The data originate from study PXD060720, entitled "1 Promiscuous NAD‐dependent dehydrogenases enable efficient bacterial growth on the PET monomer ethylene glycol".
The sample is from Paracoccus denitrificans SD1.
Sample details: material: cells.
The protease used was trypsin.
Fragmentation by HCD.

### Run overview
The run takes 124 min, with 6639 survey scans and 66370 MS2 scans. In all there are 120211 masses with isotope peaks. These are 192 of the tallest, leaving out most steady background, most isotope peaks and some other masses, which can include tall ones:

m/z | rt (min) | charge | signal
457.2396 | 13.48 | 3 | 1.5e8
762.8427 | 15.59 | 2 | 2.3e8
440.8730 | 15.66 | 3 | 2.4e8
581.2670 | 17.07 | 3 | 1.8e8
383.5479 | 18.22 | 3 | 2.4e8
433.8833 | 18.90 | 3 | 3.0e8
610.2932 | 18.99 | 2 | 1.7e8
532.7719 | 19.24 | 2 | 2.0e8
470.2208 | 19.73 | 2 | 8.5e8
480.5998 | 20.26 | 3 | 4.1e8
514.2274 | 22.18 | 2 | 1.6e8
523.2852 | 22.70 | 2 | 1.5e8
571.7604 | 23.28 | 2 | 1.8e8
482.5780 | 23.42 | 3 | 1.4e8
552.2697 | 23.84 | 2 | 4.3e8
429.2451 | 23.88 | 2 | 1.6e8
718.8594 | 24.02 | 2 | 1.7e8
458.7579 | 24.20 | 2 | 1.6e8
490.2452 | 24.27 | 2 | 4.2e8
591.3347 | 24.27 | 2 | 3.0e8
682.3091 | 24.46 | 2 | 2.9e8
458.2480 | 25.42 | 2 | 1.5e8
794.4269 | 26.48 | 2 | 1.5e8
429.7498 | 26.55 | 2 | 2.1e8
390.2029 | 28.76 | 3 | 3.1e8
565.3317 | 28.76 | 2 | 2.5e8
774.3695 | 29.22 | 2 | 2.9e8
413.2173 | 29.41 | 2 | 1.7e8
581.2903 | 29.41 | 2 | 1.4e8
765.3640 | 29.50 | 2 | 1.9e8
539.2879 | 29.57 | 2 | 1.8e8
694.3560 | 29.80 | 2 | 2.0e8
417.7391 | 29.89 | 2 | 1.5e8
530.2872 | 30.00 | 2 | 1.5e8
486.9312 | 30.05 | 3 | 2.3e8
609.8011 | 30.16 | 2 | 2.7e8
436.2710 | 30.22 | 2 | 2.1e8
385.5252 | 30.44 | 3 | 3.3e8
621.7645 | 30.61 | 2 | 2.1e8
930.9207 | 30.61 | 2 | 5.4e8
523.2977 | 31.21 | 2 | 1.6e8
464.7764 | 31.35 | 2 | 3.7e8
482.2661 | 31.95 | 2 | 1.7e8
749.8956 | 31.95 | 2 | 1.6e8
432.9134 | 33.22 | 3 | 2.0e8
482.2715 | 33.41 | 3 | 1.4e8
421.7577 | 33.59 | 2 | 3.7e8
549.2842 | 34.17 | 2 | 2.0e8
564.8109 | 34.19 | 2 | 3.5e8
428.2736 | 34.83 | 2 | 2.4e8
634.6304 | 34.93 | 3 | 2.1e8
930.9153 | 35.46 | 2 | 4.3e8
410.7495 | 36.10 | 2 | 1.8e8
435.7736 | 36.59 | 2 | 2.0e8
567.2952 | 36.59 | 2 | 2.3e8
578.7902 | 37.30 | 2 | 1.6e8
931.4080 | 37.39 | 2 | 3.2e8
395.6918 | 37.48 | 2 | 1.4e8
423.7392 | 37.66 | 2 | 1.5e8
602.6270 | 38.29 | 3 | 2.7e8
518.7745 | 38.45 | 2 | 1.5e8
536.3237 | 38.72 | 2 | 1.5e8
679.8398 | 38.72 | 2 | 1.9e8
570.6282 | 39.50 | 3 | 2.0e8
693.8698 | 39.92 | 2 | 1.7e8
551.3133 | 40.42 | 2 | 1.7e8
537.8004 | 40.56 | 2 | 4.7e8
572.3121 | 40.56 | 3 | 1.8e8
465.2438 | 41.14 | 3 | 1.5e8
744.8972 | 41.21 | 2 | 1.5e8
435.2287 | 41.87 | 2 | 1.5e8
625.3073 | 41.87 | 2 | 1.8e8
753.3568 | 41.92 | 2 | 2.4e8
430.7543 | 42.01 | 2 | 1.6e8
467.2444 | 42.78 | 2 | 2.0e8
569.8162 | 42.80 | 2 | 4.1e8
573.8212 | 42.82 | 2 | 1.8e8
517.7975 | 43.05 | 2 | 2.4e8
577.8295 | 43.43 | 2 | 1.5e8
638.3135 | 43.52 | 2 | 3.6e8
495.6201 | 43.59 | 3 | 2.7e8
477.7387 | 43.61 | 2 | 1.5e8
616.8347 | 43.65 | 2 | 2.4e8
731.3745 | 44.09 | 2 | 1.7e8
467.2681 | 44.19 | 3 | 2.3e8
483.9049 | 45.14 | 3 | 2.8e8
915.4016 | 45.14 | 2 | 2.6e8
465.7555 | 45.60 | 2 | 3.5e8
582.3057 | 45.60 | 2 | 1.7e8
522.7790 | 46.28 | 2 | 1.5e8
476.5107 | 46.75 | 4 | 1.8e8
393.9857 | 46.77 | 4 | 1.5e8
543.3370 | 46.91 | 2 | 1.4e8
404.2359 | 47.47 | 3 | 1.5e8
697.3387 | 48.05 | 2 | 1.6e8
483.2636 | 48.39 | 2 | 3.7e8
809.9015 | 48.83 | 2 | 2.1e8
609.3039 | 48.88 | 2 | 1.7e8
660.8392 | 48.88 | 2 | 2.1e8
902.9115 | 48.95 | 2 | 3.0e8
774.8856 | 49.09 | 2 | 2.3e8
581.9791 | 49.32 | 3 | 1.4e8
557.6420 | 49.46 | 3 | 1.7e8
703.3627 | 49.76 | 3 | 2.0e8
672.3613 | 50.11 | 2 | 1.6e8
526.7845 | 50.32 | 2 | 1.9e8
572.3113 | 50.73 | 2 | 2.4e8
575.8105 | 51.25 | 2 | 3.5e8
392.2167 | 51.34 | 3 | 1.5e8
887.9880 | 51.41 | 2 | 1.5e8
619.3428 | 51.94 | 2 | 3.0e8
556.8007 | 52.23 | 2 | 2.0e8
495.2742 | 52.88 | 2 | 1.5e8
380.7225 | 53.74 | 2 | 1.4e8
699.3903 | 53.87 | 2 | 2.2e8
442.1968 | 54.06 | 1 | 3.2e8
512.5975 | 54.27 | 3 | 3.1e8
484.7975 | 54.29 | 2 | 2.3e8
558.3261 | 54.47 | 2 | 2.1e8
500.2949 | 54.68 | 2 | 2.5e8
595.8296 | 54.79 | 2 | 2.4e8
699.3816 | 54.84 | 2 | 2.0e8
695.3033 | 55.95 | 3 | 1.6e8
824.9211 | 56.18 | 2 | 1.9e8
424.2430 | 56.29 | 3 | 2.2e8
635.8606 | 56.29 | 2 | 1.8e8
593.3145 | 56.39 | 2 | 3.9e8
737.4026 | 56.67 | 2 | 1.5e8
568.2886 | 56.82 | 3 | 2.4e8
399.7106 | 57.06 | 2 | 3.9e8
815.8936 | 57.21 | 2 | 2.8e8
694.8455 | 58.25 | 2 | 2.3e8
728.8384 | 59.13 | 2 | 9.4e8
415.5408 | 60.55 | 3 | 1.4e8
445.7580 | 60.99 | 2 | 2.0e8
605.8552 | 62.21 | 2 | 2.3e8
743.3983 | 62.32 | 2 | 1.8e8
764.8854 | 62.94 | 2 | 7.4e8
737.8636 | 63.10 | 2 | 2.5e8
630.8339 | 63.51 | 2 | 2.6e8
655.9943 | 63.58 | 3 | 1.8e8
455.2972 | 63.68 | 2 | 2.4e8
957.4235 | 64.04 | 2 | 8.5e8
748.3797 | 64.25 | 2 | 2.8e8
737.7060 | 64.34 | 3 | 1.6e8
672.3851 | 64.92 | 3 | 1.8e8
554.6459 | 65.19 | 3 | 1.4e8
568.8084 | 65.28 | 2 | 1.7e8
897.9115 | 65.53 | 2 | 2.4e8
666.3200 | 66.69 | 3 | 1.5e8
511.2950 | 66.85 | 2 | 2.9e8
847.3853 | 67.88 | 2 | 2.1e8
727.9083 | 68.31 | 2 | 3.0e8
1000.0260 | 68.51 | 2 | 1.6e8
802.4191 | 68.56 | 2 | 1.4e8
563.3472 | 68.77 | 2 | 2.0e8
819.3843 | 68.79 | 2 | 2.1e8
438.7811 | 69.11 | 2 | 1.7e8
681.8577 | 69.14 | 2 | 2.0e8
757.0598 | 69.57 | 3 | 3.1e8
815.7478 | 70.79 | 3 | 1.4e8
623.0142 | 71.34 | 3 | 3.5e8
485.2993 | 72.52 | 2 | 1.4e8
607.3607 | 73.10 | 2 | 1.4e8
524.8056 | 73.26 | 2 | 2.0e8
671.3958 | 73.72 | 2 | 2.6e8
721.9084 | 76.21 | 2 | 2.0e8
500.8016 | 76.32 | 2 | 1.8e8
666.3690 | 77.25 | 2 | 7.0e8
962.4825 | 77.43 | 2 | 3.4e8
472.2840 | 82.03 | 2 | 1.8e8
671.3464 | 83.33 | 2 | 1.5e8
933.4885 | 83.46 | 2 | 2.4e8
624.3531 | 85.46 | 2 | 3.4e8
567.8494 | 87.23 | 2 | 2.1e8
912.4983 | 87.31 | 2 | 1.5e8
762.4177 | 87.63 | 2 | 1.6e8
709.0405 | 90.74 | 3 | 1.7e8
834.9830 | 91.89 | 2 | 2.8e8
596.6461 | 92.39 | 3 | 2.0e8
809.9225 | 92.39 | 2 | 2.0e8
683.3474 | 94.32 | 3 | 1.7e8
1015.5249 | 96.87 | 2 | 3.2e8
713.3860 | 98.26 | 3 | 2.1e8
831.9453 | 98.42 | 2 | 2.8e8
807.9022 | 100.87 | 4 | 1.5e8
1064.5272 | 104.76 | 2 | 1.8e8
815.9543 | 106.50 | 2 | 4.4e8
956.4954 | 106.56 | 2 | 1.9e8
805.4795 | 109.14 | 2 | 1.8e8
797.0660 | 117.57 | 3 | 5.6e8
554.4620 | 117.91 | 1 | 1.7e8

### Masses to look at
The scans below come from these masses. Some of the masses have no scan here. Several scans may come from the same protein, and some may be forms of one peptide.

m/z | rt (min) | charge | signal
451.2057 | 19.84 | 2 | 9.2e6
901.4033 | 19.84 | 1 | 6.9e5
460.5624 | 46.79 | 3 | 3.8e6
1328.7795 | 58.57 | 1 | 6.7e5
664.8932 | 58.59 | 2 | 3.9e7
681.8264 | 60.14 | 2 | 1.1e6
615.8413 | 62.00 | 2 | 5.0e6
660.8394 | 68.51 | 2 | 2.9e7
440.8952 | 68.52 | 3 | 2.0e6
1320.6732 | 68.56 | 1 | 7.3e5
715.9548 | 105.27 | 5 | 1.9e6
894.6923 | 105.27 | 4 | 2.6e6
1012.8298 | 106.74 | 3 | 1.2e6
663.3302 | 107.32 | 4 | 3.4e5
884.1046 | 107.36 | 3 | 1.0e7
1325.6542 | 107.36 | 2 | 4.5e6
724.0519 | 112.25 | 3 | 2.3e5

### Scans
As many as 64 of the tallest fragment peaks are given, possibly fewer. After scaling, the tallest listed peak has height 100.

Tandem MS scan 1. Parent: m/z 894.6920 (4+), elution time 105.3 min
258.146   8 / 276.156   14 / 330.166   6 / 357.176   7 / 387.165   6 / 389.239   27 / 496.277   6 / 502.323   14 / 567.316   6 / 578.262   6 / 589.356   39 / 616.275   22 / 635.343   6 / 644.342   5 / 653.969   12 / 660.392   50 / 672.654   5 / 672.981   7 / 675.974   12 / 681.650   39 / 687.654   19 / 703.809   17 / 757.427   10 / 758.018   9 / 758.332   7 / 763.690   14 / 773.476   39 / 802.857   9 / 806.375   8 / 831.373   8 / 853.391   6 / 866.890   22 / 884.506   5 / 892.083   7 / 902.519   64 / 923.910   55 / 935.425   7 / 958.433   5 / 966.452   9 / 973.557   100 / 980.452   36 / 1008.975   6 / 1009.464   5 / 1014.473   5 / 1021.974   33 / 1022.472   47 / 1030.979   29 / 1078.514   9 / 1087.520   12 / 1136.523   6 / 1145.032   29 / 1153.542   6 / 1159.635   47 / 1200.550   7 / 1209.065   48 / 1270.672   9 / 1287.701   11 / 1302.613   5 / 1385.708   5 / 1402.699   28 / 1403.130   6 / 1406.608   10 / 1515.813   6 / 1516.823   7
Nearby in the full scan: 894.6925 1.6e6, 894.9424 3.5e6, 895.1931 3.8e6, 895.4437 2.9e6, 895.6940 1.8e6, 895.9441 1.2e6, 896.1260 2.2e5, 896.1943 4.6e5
Best candidate: KGD[-18.0106]M[+15.9949]VLLHGCCHNPTGANLTLDQWAEIASILEK
Confidence: very weak, 35%
Alternative assignments: something unlisted, moderate, 65%
Fragment ions: 258.146 [y2-H2O+]; 276.156 [y2+]; 330.166 [int. TLD]; 357.176 [int. LDQ]; 387.165 [int. WAE]; 389.239 [y3+]; 502.323 [y4+]; 578.262 [b11++]; 589.356 [y5+]; 616.275 [b18+++]; 635.343 [y11-H2O++]; 653.969 [b19+++]; 660.392 [y6+]; 687.654 [b20+++]; 703.809 [b13++]; 763.690 [b22+++]; 773.476 [y7+]; 802.857 [b15++]; 806.375 [b23+++]; 831.373 [b16++]; 866.890 [b17++]; 884.506 [y8-H2O+]; 892.083 [b25+++]; 902.519 [y8+]; 923.910 [b18++]; 973.557 [y9+]; 980.452 [b19++]; 1021.974 [b20-H2O++]; 1022.472 [b20-NH3++]; 1030.979 [b20++]; 1078.514 [b21-H2O++]; 1087.520 [b21++]; 1136.523 [b22-NH3++]; 1145.032 [b22++]; 1159.635 [y10+]; 1200.550 [b23-NH3++]; 1209.065 [b23++]; 1270.672 [y11-NH3+]; 1287.701 [y11+]; 1406.608 [b13+]; 1515.813 [y13+]; 1516.823 [y13+ 13C]

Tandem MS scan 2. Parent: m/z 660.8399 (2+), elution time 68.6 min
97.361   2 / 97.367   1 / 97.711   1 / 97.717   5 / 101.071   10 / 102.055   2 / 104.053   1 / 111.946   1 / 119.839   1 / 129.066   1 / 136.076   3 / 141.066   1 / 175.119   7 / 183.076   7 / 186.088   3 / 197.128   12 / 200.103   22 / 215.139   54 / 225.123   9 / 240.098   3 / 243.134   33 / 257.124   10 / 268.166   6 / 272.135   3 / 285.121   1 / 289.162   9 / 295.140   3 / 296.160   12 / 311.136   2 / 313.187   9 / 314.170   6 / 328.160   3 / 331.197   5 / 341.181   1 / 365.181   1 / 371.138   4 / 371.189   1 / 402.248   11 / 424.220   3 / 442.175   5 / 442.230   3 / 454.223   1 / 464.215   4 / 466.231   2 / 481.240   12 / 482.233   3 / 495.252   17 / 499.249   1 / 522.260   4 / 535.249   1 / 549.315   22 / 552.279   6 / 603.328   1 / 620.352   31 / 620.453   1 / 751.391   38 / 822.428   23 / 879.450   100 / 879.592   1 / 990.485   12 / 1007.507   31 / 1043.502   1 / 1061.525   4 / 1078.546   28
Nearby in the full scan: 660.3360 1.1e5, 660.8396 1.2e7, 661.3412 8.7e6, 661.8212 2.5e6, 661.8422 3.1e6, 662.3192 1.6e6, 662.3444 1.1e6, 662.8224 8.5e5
Best candidate: ELAQGAMAFLNR
Confidence: very strong, 99%
Alternative assignments: none
Fragment ions: 101.071 [immonium Q]; 102.055 [a1+]; 104.053 [immonium M]; 129.066 [int. GA]; 175.119 [y1+]; 186.088 [int. QG]; 200.103 [int. AQ]; 215.139 [a2+]; 225.123 [b2-H2O+]; 243.134 [b2+]; 257.124 [int. AQG]; 272.135 [y2-NH3+]; 289.162 [y2+]; 296.160 [b3-H2O+]; 313.187 [int. LAQ]; 314.170 [b3+]; 328.160 [int. AQGA]; 402.248 [y3+]; 424.220 [b4-H2O+]; 442.230 [b4+]; 481.240 [b5-H2O+]; 499.249 [b5+]; 549.315 [y4+]; 552.279 [b6-H2O+]; 603.328 [y5-NH3+]; 620.352 [y5+]; 751.391 [y6+]; 822.428 [y7+]; 879.450 [y8+]; 990.485 [y9-NH3+]; 1007.507 [y9+]; 1061.525 [y10-NH3+]; 1078.546 [y10+]

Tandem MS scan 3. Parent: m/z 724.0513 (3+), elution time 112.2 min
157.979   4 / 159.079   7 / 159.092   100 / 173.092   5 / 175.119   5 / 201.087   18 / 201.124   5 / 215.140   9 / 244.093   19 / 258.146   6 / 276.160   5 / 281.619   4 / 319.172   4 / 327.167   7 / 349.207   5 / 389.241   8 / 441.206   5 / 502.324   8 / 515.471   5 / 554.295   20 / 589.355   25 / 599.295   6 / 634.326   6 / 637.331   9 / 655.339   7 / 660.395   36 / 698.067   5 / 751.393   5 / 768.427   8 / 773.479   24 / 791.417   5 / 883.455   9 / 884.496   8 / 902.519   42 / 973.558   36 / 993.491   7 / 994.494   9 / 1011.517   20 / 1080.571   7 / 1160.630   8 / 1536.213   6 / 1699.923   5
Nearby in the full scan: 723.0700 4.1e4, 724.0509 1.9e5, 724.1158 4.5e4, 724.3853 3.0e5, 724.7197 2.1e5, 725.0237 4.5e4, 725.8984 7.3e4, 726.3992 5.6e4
Best candidate: PTGANLTLDQWAEIASILEK
Confidence: very strong, 99%
Alternative assignments: none
Fragment ions: 159.092 [immonium W]; 173.092 [int. AE-CO]; 201.087 [int. AE]; 201.124 [int. SI]; 215.140 [int. LT]; 244.093 [int. DQ]; 258.146 [y2-H2O+]; 276.160 [y2+]; 327.167 [b4+]; 389.241 [y3+]; 441.206 [b5+]; 502.324 [y4+]; 554.295 [b6+]; 589.355 [y5+]; 637.331 [b7-H2O+]; 655.339 [b7+]; 660.395 [y6+]; 751.393 [b8-NH3+]; 768.427 [b8+]; 773.479 [y7+]; 883.455 [b9+]; 902.519 [y8+]; 973.558 [y9+]; 993.491 [b10-H2O+]; 994.494 [b10-NH3+]; 1011.517 [b10+]

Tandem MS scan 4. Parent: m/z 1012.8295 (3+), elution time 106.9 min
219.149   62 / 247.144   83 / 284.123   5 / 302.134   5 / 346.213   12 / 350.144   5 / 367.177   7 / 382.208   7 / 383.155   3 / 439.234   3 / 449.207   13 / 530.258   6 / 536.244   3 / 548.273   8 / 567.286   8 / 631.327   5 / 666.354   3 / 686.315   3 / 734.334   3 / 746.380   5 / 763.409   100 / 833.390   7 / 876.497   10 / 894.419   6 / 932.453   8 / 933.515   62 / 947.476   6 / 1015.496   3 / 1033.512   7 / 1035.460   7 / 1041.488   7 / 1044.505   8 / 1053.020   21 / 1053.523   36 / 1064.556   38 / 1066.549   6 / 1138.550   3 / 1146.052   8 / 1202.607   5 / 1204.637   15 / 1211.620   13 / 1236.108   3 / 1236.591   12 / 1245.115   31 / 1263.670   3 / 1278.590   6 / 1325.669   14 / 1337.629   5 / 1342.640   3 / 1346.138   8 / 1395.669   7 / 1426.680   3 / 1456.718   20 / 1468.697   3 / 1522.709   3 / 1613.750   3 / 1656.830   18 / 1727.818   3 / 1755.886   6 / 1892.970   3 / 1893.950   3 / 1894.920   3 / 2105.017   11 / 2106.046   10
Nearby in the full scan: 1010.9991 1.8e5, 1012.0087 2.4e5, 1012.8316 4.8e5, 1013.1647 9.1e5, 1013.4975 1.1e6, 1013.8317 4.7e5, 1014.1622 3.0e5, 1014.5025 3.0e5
Best candidate: VFVSDPTWPN[+0.9840]HVSIMNFMGLPVQTYR
Confidence: moderate, 75%
Alternative assignments: something unlisted, very weak, 25%
Fragment ions: 219.149 [a2+]; 247.144 [b2+]; 284.123 [int. VSD-H2O]; 302.134 [int. VSD]; 346.213 [b3+]; 350.144 [int. PN[+0.9840]H]; 382.208 [y6++]; 439.234 [y3+]; 449.207 [int. FVSD]; 530.258 [b5-H2O+]; 536.244 [int. PN[+0.9840]HVS]; 548.273 [b5+]; 567.286 [y4+]; 666.354 [y5+]; 734.334 [b13++]; 746.380 [b7+]; 763.409 [y6+]; 876.497 [y7+]; 932.453 [b8+]; 933.515 [y8+]; 1044.505 [y18-NH3++]; 1053.020 [y18++]; 1053.523 [y18++ 13C]; 1064.556 [y9+]; 1146.052 [y19++]; 1211.620 [y10+]; 1236.108 [y21-H2O++]; 1236.591 [y21-NH3++]; 1245.115 [y21++]; 1325.669 [y11+]; 1337.629 [y23-NH3++]; 1346.138 [y23++]; 1395.669 [y24++]; 1456.718 [y12+]; 1656.830 [y14+]; 1755.886 [y15+]; 1892.970 [y16+]; 2105.017 [y18+]

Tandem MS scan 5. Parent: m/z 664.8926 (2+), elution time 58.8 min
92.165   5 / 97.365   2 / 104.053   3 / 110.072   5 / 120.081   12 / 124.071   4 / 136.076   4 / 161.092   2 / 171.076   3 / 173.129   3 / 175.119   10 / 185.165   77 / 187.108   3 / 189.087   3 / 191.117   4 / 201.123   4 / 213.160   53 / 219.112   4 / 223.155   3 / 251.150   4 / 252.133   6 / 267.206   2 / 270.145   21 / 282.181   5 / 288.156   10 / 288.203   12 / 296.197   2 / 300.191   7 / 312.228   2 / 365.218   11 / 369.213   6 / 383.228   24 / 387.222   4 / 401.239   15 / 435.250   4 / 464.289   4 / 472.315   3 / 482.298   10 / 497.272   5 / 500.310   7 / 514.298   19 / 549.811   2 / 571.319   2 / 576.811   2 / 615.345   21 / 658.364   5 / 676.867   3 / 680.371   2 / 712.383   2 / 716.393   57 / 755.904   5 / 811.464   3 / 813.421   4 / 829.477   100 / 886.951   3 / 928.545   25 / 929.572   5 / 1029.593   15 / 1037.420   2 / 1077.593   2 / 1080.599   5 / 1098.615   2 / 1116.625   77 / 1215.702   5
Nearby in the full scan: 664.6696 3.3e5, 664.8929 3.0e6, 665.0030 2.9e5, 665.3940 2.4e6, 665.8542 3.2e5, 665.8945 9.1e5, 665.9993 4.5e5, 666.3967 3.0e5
Best candidate: IVSTVLTTPELR
Confidence: very strong, 99%
Alternative assignments: none
Fragment ions: 161.092 [int. ST-CO]; 171.076 [int. ST-H2O]; 173.129 [int. TV-CO]; 175.119 [y1+]; 185.165 [a2+]; 187.108 [int. VS]; 189.087 [int. ST]; 201.123 [int. TV]; 213.160 [b2+]; 270.145 [int. VST-H2O]; 282.181 [b3-H2O+]; 288.156 [int. VST]; 288.203 [y2+]; 300.191 [b3+]; 383.228 [b4-H2O+]; 387.222 [int. VSTV]; 401.239 [b4+]; 472.315 [a5+]; 482.298 [b5-H2O+]; 497.272 [y4-NH3+]; 500.310 [b5+]; 514.298 [y4+]; 549.811 [y10-H2O++]; 615.345 [y5+]; 716.393 [y6+]; 811.464 [y7-H2O+]; 829.477 [y7+]; 928.545 [y8+]; 1029.593 [y9+]; 1098.615 [y10-H2O+]; 1116.625 [y10+]; 1215.702 [y11+]

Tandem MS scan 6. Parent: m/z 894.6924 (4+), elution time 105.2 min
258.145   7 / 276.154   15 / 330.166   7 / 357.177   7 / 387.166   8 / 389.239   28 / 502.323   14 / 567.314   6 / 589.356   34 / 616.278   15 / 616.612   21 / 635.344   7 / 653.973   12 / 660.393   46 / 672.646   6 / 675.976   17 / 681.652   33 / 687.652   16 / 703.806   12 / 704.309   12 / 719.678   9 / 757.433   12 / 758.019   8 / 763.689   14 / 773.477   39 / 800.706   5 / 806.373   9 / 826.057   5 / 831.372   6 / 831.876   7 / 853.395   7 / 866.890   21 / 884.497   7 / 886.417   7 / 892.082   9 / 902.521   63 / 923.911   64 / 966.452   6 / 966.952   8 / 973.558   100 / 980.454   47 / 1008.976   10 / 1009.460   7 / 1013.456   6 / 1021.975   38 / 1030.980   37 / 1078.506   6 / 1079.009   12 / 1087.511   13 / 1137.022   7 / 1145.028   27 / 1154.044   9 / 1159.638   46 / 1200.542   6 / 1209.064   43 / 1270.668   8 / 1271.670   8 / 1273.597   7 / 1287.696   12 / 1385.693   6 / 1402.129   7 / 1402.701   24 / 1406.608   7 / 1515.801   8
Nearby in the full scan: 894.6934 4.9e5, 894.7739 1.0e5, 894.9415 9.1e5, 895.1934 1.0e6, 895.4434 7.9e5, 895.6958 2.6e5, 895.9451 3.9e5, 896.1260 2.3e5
Best candidate: KGD[-18.0106]M[+15.9949]VLLHGCCHNPTGANLTLDQWAEIASILEK
Confidence: very weak, 30%
Alternative assignments: something unlisted, moderate, 70%
Fragment ions: 258.145 [y2-H2O+]; 276.154 [y2+]; 330.166 [int. TLD]; 357.177 [int. LDQ]; 387.166 [int. WAE]; 389.239 [y3+]; 502.323 [y4+]; 589.356 [y5+]; 616.278 [b18+++]; 616.612 [b18+++ 13C]; 635.344 [y11-H2O++]; 653.973 [b19+++]; 660.393 [y6+]; 687.652 [b20+++]; 703.806 [b13++]; 704.309 [b13++ 13C]; 763.689 [b22+++]; 773.477 [y7+]; 806.373 [b23+++]; 831.372 [b16++]; 831.876 [b16++ 13C]; 866.890 [b17++]; 884.497 [y8-H2O+]; 892.082 [b25+++]; 902.521 [y8+]; 923.911 [b18++]; 973.558 [y9+]; 980.454 [b19++]; 1021.975 [b20-H2O++]; 1030.980 [b20++]; 1078.506 [b21-H2O++]; 1079.009 [b21-NH3++]; 1087.511 [b21++]; 1145.028 [b22++]; 1159.638 [y10+]; 1200.542 [b23-NH3++]; 1209.064 [b23++]; 1270.668 [y11-NH3+]; 1271.670 [y11-NH3+ 13C]; 1287.696 [y11+]; 1385.693 [y12-NH3+]; 1402.129 [b26++]; 1406.608 [b13+]; 1515.801 [y13+]

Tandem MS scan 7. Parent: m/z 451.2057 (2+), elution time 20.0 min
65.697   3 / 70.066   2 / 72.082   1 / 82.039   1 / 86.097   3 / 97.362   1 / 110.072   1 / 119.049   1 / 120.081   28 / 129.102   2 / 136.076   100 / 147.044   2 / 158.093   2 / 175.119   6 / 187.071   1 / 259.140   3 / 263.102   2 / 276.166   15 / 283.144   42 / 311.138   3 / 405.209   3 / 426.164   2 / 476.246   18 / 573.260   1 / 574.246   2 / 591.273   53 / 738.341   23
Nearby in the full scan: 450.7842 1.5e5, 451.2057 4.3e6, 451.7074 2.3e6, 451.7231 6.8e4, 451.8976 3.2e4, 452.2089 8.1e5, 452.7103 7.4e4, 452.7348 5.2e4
Best candidate: YFDAETR
Confidence: very strong, 99%
Alternative assignments: none
Fragment ions: 120.081 [immonium F]; 136.076 [immonium Y]; 158.093 [y1-NH3+]; 175.119 [y1+]; 187.071 [int. DA]; 259.140 [y2-NH3+]; 263.102 [int. FD]; 276.166 [y2+]; 283.144 [a2+]; 311.138 [b2+]; 405.209 [y3+]; 426.164 [b3+]; 476.246 [y4+]; 573.260 [y5-H2O+]; 574.246 [y5-NH3+]; 591.273 [y5+]; 738.341 [y6+]

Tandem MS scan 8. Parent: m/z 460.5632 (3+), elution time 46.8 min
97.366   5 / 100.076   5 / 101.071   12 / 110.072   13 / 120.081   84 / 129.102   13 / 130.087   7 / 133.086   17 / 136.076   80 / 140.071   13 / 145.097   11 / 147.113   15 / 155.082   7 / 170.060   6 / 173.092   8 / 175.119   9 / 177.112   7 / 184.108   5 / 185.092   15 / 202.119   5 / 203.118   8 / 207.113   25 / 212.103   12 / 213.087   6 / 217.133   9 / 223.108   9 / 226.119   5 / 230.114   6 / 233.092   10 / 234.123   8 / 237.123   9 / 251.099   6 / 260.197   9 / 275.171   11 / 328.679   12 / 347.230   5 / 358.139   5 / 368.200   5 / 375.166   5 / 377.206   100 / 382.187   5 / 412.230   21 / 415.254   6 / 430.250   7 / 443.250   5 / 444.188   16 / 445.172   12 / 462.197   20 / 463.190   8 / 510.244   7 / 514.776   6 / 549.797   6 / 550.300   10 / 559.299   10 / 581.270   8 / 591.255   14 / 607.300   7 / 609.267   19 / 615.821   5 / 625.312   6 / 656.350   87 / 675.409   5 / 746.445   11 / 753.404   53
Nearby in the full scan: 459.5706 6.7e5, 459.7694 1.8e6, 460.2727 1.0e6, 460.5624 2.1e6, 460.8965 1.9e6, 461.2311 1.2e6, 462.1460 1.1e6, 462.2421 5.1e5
Best candidate: QTYSFPPFHGAK
Confidence: very strong, 99%
Alternative assignments: none
Fragment ions: 101.071 [a1+]; 110.072 [immonium H]; 120.081 [immonium F]; 129.102 [y1-H2O+]; 130.087 [y1-NH3+]; 136.076 [immonium Y]; 147.113 [y1+]; 202.119 [a2+]; 212.103 [b2-H2O+]; 213.087 [b2-NH3+]; 230.114 [b2+]; 275.171 [y3+]; 328.679 [y6++]; 375.166 [b3-H2O+]; 377.206 [y7++]; 382.187 [int. PFH]; 412.230 [y4+]; 462.197 [b4-H2O+]; 510.244 [int. PFHGA]; 559.299 [y5+]; 607.300 [int. PPFHGA]; 609.267 [b5-H2O+]; 656.350 [y6+]; 753.404 [y7+]

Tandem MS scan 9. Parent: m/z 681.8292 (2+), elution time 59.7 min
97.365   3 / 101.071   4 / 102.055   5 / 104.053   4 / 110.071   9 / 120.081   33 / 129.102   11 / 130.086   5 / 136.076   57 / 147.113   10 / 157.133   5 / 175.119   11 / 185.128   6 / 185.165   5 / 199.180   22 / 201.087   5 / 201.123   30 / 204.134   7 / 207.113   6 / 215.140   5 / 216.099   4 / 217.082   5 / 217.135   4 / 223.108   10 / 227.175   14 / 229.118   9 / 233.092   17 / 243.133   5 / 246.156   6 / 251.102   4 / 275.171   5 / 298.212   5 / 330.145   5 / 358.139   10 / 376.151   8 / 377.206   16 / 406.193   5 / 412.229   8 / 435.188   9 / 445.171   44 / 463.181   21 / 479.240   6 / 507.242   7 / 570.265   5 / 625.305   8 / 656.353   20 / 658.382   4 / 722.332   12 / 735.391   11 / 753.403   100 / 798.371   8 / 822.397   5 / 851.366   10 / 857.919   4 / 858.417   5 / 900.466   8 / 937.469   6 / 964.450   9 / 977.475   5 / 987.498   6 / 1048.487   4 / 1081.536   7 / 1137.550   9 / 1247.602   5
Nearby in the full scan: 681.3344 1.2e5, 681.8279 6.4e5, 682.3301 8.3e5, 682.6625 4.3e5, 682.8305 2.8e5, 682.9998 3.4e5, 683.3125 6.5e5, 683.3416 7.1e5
Relative to scan 8, the neutral mass is about 17.02 Da lighter. The peaks in common include that scan's y1+, y3+, y4+, y6+, y7+ and y7++.
Best candidate: [-17.0265]-QTYSFPPFHGAK
Confidence: very strong, 99%
Alternative assignments: none
Fragment ions: 101.071 [immonium Q]; 110.071 [immonium H]; 120.081 [immonium F]; 129.102 [y1-H2O+]; 130.086 [y1-NH3+]; 136.076 [immonium Y]; 147.113 [y1+]; 201.123 [y2-NH3+]; 223.108 [int. YS-CO]; 233.092 [int. YS-H2O]; 251.102 [int. YS]; 275.171 [y3+]; 358.139 [b3-H2O+]; 376.151 [b3+]; 377.206 [y7++]; 412.229 [y4+]; 435.188 [a4+]; 445.171 [b4-H2O+]; 463.181 [b4+]; 479.240 [int. PPFH]; 656.353 [y6+]; 753.403 [y7+]; 900.466 [y8+]; 987.498 [y9+]

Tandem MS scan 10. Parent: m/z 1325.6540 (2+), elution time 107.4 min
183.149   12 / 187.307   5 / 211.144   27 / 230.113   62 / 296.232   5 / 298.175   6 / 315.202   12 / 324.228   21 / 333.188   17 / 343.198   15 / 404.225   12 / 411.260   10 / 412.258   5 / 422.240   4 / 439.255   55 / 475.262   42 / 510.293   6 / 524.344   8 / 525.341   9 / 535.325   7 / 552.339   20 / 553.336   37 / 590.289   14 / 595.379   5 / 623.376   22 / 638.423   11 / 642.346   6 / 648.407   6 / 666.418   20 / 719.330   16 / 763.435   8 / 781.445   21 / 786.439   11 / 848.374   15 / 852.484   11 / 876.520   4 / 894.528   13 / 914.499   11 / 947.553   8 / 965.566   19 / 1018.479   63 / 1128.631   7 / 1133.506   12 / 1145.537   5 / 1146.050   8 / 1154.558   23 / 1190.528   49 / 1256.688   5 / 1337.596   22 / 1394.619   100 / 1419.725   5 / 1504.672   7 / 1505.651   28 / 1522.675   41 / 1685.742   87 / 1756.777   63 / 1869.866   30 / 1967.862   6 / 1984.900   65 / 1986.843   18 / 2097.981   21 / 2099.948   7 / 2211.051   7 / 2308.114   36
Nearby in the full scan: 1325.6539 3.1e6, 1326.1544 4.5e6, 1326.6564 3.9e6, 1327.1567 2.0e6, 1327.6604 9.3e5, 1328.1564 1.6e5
Best candidate: TGALPLIDLAYQGFGDGLEEDAAGTR
Confidence: very strong, 99%
Alternative assignments: none
Fragment ions: 183.149 [int. LP-CO]; 211.144 [int. LP]; 230.113 [b3+]; 315.202 [a4+]; 324.228 [int. LPL]; 333.188 [y3+]; 343.198 [b4+]; 404.225 [y4+]; 422.240 [b5-H2O+]; 439.255 [int. PLID]; 475.262 [y5+]; 525.341 [a6+]; 535.325 [b6-H2O+]; 552.339 [int. PLIDL]; 553.336 [b6+]; 590.289 [y6+]; 623.376 [int. PLIDLA]; 638.423 [a7+]; 648.407 [b7-H2O+]; 666.418 [b7+]; 719.330 [y7+]; 763.435 [b8-H2O+]; 781.445 [b8+]; 848.374 [y8+]; 876.520 [b9-H2O+]; 894.528 [b9+]; 947.553 [b10-H2O+]; 965.566 [b10+]; 1018.479 [y10+]; 1128.631 [b11+]; 1133.506 [y11+]; 1146.050 [y22-NH3++]; 1154.558 [y22++]; 1190.528 [y12+]; 1256.688 [b12+]; 1337.596 [y13+]; 1394.619 [y14+]; 1504.672 [y15-H2O+]; 1505.651 [y15-NH3+]; 1522.675 [y15+]; 1685.742 [y16+]; 1756.777 [y17+]; 1869.866 [y18+]; 1967.862 [y19-NH3+]; 1984.900 [y19+]; 2097.981 [y20+]; 2211.051 [y21+]; 2308.114 [y22+]

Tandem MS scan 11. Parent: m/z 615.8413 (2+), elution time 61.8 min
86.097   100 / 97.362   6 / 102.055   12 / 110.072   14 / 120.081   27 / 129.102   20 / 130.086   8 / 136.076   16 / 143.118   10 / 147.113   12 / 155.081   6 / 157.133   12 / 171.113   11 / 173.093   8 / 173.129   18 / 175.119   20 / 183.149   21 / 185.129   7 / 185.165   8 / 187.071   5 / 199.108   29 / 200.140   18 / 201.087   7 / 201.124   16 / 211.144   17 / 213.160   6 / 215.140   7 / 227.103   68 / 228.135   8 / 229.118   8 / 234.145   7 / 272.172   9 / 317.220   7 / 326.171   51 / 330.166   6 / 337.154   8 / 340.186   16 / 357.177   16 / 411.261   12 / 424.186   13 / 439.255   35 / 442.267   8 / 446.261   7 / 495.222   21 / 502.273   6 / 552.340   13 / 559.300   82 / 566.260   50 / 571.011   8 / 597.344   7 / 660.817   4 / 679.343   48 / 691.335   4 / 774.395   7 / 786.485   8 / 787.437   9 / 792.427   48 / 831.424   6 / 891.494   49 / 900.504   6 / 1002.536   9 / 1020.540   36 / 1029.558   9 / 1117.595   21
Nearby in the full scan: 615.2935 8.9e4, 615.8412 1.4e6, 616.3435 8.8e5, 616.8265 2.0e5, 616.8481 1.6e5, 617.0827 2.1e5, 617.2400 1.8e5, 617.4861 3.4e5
Best candidate: IPEVLIAASCSK
Confidence: moderate, 70%
Alternative assignments: LPEVLIAASCSK, very weak, 15%
Fragment ions for the first candidate: 86.097 [immonium L/I]; 102.055 [immonium E]; 129.102 [y1-H2O+]; 130.086 [y1-NH3+]; 147.113 [y1+]; 157.133 [int. IA-CO]; 183.149 [a2+]; 185.129 [int. IA]; 185.165 [int. VL-CO]; 199.108 [int. PE-CO]; 201.124 [int. EV-CO]; 211.144 [b2+]; 213.160 [int. VL]; 227.103 [int. PE]; 229.118 [int. EV]; 234.145 [y2+]; 326.171 [int. PEV]; 337.154 [y3+]; 340.186 [b3+]; 411.261 [a4+]; 424.186 [y4+]; 439.255 [b4+]; 495.222 [y5+]; 552.340 [b5+]; 559.300 [y11++]; 566.260 [y6+]; 679.343 [y7+]; 792.427 [y8+]; 891.494 [y9+]; 1002.536 [y10-H2O+]; 1020.540 [y10+]; 1117.595 [y11+]

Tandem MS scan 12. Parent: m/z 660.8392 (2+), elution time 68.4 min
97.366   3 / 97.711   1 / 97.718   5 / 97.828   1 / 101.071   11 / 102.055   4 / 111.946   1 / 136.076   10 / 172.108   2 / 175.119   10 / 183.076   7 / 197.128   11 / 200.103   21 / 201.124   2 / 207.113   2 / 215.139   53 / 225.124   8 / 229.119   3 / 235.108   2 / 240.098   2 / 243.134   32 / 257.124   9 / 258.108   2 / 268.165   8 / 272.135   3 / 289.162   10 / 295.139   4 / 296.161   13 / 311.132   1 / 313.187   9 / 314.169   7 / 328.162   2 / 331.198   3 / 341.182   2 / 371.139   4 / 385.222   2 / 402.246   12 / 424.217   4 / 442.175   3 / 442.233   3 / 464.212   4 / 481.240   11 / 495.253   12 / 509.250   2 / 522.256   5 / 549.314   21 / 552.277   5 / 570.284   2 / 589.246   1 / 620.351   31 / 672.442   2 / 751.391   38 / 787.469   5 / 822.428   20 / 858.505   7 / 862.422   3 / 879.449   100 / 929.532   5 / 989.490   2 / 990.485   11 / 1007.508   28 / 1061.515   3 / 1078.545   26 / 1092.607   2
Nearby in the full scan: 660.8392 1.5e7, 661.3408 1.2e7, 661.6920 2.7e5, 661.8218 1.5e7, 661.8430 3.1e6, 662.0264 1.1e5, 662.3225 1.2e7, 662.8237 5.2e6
Same precursor as scan 2 and at about the same time. Recurring here: scan 2's y3+, y4+, y5+, y6+, y7+, y8+, y9+ and y10+.
Best candidate: ELAQGAMAFLNR
Confidence: very strong, 99%
Alternative assignments: none
Fragment ions: 101.071 [immonium Q]; 102.055 [a1+]; 172.108 [int. AQ-CO]; 175.119 [y1+]; 200.103 [int. AQ]; 215.139 [a2+]; 225.124 [b2-H2O+]; 243.134 [b2+]; 257.124 [int. AQG]; 272.135 [y2-NH3+]; 289.162 [y2+]; 296.161 [b3-H2O+]; 313.187 [int. LAQ]; 314.169 [b3+]; 328.162 [int. AQGA]; 385.222 [y3-NH3+]; 402.246 [y3+]; 424.217 [b4-H2O+]; 442.233 [b4+]; 481.240 [b5-H2O+]; 549.314 [y4+]; 552.277 [b6-H2O+]; 570.284 [b6+]; 620.351 [y5+]; 751.391 [y6+]; 822.428 [y7+]; 862.422 [y8-NH3+]; 879.449 [y8+]; 990.485 [y9-NH3+]; 1007.508 [y9+]; 1061.515 [y10-NH3+]; 1078.545 [y10+]

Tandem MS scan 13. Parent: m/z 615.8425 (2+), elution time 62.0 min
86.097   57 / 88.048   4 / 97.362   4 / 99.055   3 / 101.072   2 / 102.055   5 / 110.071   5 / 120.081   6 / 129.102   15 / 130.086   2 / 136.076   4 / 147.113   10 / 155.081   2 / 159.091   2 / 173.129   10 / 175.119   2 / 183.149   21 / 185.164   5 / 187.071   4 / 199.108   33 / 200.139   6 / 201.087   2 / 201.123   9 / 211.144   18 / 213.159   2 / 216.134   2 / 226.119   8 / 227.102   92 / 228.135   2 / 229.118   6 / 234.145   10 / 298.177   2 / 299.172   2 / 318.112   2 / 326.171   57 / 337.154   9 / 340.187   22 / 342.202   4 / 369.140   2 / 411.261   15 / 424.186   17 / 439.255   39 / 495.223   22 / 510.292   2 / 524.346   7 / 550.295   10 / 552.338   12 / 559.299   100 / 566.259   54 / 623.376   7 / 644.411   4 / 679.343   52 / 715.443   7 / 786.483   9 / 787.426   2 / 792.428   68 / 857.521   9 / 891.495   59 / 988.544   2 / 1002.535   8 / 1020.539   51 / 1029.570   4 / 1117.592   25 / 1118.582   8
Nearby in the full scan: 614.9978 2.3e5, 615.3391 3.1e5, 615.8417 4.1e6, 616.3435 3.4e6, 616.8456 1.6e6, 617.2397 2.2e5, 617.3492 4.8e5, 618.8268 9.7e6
Best candidate: IPEVLIAASCSK
Confidence: moderate, 70%
Alternative assignments: LPEVLIAASCSK, very weak, 15%
Fragment ions for the first candidate: 86.097 [immonium L/I]; 102.055 [immonium E]; 129.102 [y1-H2O+]; 130.086 [y1-NH3+]; 147.113 [y1+]; 183.149 [a2+]; 185.164 [int. VL-CO]; 199.108 [int. PE-CO]; 201.123 [int. EV-CO]; 211.144 [b2+]; 213.159 [int. VL]; 216.134 [y2-H2O+]; 227.102 [int. PE]; 229.118 [int. EV]; 234.145 [y2+]; 326.171 [int. PEV]; 337.154 [y3+]; 340.187 [b3+]; 342.202 [int. EVL]; 411.261 [a4+]; 424.186 [y4+]; 439.255 [b4+]; 495.223 [y5+]; 524.346 [a5+]; 550.295 [y11-H2O++]; 552.338 [b5+]; 559.299 [y11++]; 566.259 [y6+]; 623.376 [int. PEVLIA]; 679.343 [y7+]; 792.428 [y8+]; 891.495 [y9+]; 1002.535 [y10-H2O+]; 1020.539 [y10+]; 1117.592 [y11+]

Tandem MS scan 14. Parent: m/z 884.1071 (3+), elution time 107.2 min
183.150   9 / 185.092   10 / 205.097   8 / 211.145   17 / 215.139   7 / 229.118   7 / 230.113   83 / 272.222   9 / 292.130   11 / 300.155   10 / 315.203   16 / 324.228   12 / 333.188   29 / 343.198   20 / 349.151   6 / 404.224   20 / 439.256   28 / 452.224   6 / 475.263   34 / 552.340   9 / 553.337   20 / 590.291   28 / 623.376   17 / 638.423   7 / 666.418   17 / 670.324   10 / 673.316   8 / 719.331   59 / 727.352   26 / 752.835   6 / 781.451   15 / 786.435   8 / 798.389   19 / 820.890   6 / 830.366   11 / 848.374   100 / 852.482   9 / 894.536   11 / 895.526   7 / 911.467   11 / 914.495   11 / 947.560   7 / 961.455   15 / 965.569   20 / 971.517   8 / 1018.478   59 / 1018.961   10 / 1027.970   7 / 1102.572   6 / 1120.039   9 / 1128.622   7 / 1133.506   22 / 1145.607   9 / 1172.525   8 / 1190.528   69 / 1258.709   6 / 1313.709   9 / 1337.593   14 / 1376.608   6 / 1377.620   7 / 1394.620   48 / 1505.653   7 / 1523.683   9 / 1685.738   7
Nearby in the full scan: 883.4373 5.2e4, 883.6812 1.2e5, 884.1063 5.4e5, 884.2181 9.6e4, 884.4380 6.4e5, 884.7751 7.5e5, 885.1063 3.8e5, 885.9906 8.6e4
The same neutral mass as scan 10, at another charge and at about the same time. The peaks in common include that scan's y7+, y8+, y10+, y11+, y12+, y13+, y14+ and y16+.
Best candidate: TGALPLIDLAYQGFGDGLEEDAAGTR
Confidence: very strong, 99%
Alternative assignments: none
Fragment ions: 183.150 [int. LP-CO]; 205.097 [int. GF]; 211.145 [int. LP]; 229.118 [int. ID]; 230.113 [b3+]; 292.130 [int. YQ]; 300.155 [int. DLA]; 315.203 [a4+]; 324.228 [int. LPL]; 333.188 [y3+]; 343.198 [b4+]; 349.151 [int. YQG]; 404.224 [y4+]; 439.256 [int. PLID]; 475.263 [y5+]; 552.340 [int. PLIDL]; 553.337 [b6+]; 590.291 [y6+]; 623.376 [int. PLIDLA]; 638.423 [a7+]; 666.418 [b7+]; 719.331 [y7+]; 752.835 [y15-H2O++]; 781.451 [b8+]; 830.366 [y8-H2O+]; 848.374 [y8+]; 894.536 [b9+]; 947.560 [b10-H2O+]; 961.455 [y9+]; 965.569 [b10+]; 1018.478 [y10+]; 1128.622 [b11+]; 1133.506 [y11+]; 1172.525 [y12-H2O+]; 1190.528 [y12+]; 1313.709 [b13+]; 1337.593 [y13+]; 1376.608 [y14-H2O+]; 1377.620 [y14-H2O+ 13C]; 1394.620 [y14+]; 1505.653 [y15-NH3+]; 1685.738 [y16+]

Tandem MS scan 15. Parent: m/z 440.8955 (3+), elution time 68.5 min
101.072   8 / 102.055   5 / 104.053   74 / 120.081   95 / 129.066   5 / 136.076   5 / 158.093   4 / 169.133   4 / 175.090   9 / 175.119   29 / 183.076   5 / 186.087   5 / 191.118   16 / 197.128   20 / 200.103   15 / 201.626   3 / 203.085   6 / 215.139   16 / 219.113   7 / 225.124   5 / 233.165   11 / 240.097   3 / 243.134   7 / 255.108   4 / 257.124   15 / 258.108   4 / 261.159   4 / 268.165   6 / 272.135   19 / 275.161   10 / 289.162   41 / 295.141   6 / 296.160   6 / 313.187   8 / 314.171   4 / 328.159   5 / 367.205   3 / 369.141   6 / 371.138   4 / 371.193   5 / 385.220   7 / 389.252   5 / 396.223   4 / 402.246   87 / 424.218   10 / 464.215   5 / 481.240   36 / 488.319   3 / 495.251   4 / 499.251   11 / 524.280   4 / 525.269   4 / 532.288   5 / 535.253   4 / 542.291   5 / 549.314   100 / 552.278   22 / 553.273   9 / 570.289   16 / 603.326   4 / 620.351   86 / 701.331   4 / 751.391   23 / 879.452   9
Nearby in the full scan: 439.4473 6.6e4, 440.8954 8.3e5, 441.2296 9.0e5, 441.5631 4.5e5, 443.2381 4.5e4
The same neutral mass as scan 2, in a different charge state and at about the same time. Recurring here: that scan's b5+, y1+, y2+, y3+, y4+, y5+, y6+ and y8+.
Best candidate: ELAQGAMAFLNR
Confidence: very strong, 99%
Alternative assignments: none
Fragment ions: 101.072 [immonium Q]; 102.055 [a1+]; 104.053 [immonium M]; 120.081 [immonium F]; 129.066 [int. GA]; 158.093 [y1-NH3+]; 175.090 [int. AM-CO]; 175.119 [y1+]; 186.087 [int. QG]; 191.118 [int. AF-CO]; 200.103 [int. AQ]; 201.626 [y3++]; 203.085 [int. AM]; 215.139 [a2+]; 219.113 [int. AF]; 225.124 [b2-H2O+]; 233.165 [int. FL-CO]; 243.134 [b2+]; 257.124 [int. AQG]; 261.159 [int. FL]; 272.135 [y2-NH3+]; 275.161 [y4++]; 289.162 [y2+]; 296.160 [b3-H2O+]; 313.187 [int. LAQ]; 314.171 [b3+]; 328.159 [int. AQGA]; 385.220 [y3-NH3+]; 402.246 [y3+]; 424.218 [b4-H2O+]; 481.240 [b5-H2O+]; 499.251 [b5+]; 532.288 [y4-NH3+]; 542.291 [a6+]; 549.314 [y4+]; 552.278 [b6-H2O+]; 570.289 [b6+]; 603.326 [y5-NH3+]; 620.351 [y5+]; 701.331 [b7+]; 751.391 [y6+]; 879.452 [y8+]

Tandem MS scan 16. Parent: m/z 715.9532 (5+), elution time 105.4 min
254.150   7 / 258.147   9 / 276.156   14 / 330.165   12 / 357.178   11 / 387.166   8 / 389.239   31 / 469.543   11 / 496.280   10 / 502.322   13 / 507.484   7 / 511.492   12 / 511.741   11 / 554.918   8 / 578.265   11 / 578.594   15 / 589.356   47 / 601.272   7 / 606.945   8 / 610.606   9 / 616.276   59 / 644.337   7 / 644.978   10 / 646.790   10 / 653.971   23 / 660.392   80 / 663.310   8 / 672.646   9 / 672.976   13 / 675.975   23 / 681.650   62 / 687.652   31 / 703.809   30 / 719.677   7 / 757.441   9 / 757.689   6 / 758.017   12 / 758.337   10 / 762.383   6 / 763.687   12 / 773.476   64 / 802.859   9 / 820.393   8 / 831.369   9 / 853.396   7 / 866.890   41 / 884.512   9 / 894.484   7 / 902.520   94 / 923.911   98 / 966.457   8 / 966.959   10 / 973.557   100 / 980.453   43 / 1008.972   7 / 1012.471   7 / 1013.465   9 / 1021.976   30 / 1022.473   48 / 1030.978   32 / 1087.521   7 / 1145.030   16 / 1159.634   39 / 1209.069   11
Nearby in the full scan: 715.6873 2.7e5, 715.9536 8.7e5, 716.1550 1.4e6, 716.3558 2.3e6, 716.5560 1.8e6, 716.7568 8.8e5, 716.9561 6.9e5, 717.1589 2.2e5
Best candidate: KGD[-18.0106]M[+15.9949]VLLHGCCHNPTGANLTLDQWAEIASILEK
Confidence: very weak, 35%
Alternative assignments: something unlisted, moderate, 65%
Fragment ions: 258.147 [y2-H2O+]; 276.156 [y2+]; 330.165 [int. TLD]; 357.178 [int. LDQ]; 387.166 [int. WAE]; 389.239 [y3+]; 469.543 [b13+++]; 502.322 [y4+]; 578.265 [b11++]; 589.356 [y5+]; 616.276 [b18+++]; 646.790 [b12++]; 653.971 [b19+++]; 660.392 [y6+]; 687.652 [b20+++]; 703.809 [b13++]; 763.687 [b22+++]; 773.476 [y7+]; 802.859 [b15++]; 831.369 [b16++]; 866.890 [b17++]; 884.512 [y8-H2O+]; 902.520 [y8+]; 923.911 [b18++]; 973.557 [y9+]; 980.453 [b19++]; 1021.976 [b20-H2O++]; 1022.473 [b20-H2O++ 13C]; 1030.978 [b20++]; 1087.521 [b21++]; 1145.030 [b22++]; 1159.634 [y10+]; 1209.069 [b23++]

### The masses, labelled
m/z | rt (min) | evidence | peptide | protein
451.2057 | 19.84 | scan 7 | YFDAETR | tyrB
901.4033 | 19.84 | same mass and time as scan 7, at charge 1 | YFDAETR | tyrB
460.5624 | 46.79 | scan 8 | QTYSFPPFHGAK | tyrB
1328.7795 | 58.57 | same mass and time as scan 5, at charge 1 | IVSTVLTTPELR | tyrB
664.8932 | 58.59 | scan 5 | IVSTVLTTPELR | tyrB
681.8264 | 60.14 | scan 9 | [-17.0265]-QTYSFPPFHGAK | tyrB
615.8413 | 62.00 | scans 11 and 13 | IPEVLIAASCSK (I or L uncertain) | tyrB
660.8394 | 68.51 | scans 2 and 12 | ELAQGAMAFLNR | tyrB
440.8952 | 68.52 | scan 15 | ELAQGAMAFLNR | tyrB
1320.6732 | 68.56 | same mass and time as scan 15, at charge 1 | ELAQGAMAFLNR | tyrB
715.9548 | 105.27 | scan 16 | KGD[-18.0106]M[+15.9949]VLLHGCCHNPTGANLTLDQWAEIASILEK (only a guess) | tyrB, if the peptide is right
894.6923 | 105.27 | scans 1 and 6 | KGD[-18.0106]M[+15.9949]VLLHGCCHNPTGANLTLDQWAEIASILEK (only a guess) | tyrB, if the peptide is right
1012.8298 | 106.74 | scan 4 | VFVSDPTWPN[+0.9840]HVSIMNFMGLPVQTYR (uncertain) | tyrB, if the peptide is right
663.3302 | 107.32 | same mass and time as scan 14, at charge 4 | TGALPLIDLAYQGFGDGLEEDAAGTR | tyrB
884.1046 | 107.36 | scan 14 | TGALPLIDLAYQGFGDGLEEDAAGTR | tyrB
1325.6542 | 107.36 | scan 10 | TGALPLIDLAYQGFGDGLEEDAAGTR | tyrB
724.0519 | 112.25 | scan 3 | PTGANLTLDQWAEIASILEK | tyrB

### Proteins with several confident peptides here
- Scans 2, 3, 5, 7, 8, 9, 10, 11, 12, 13, 14 and 15: 7 peptides of Aromatic-amino-acid aminotransferase (tyrB, P95468). These scans cover residues 146-152, 181-226, 232-243 and 266-301 of its 394 residues. Scans 1, 4, 6 and 16 may belong here too.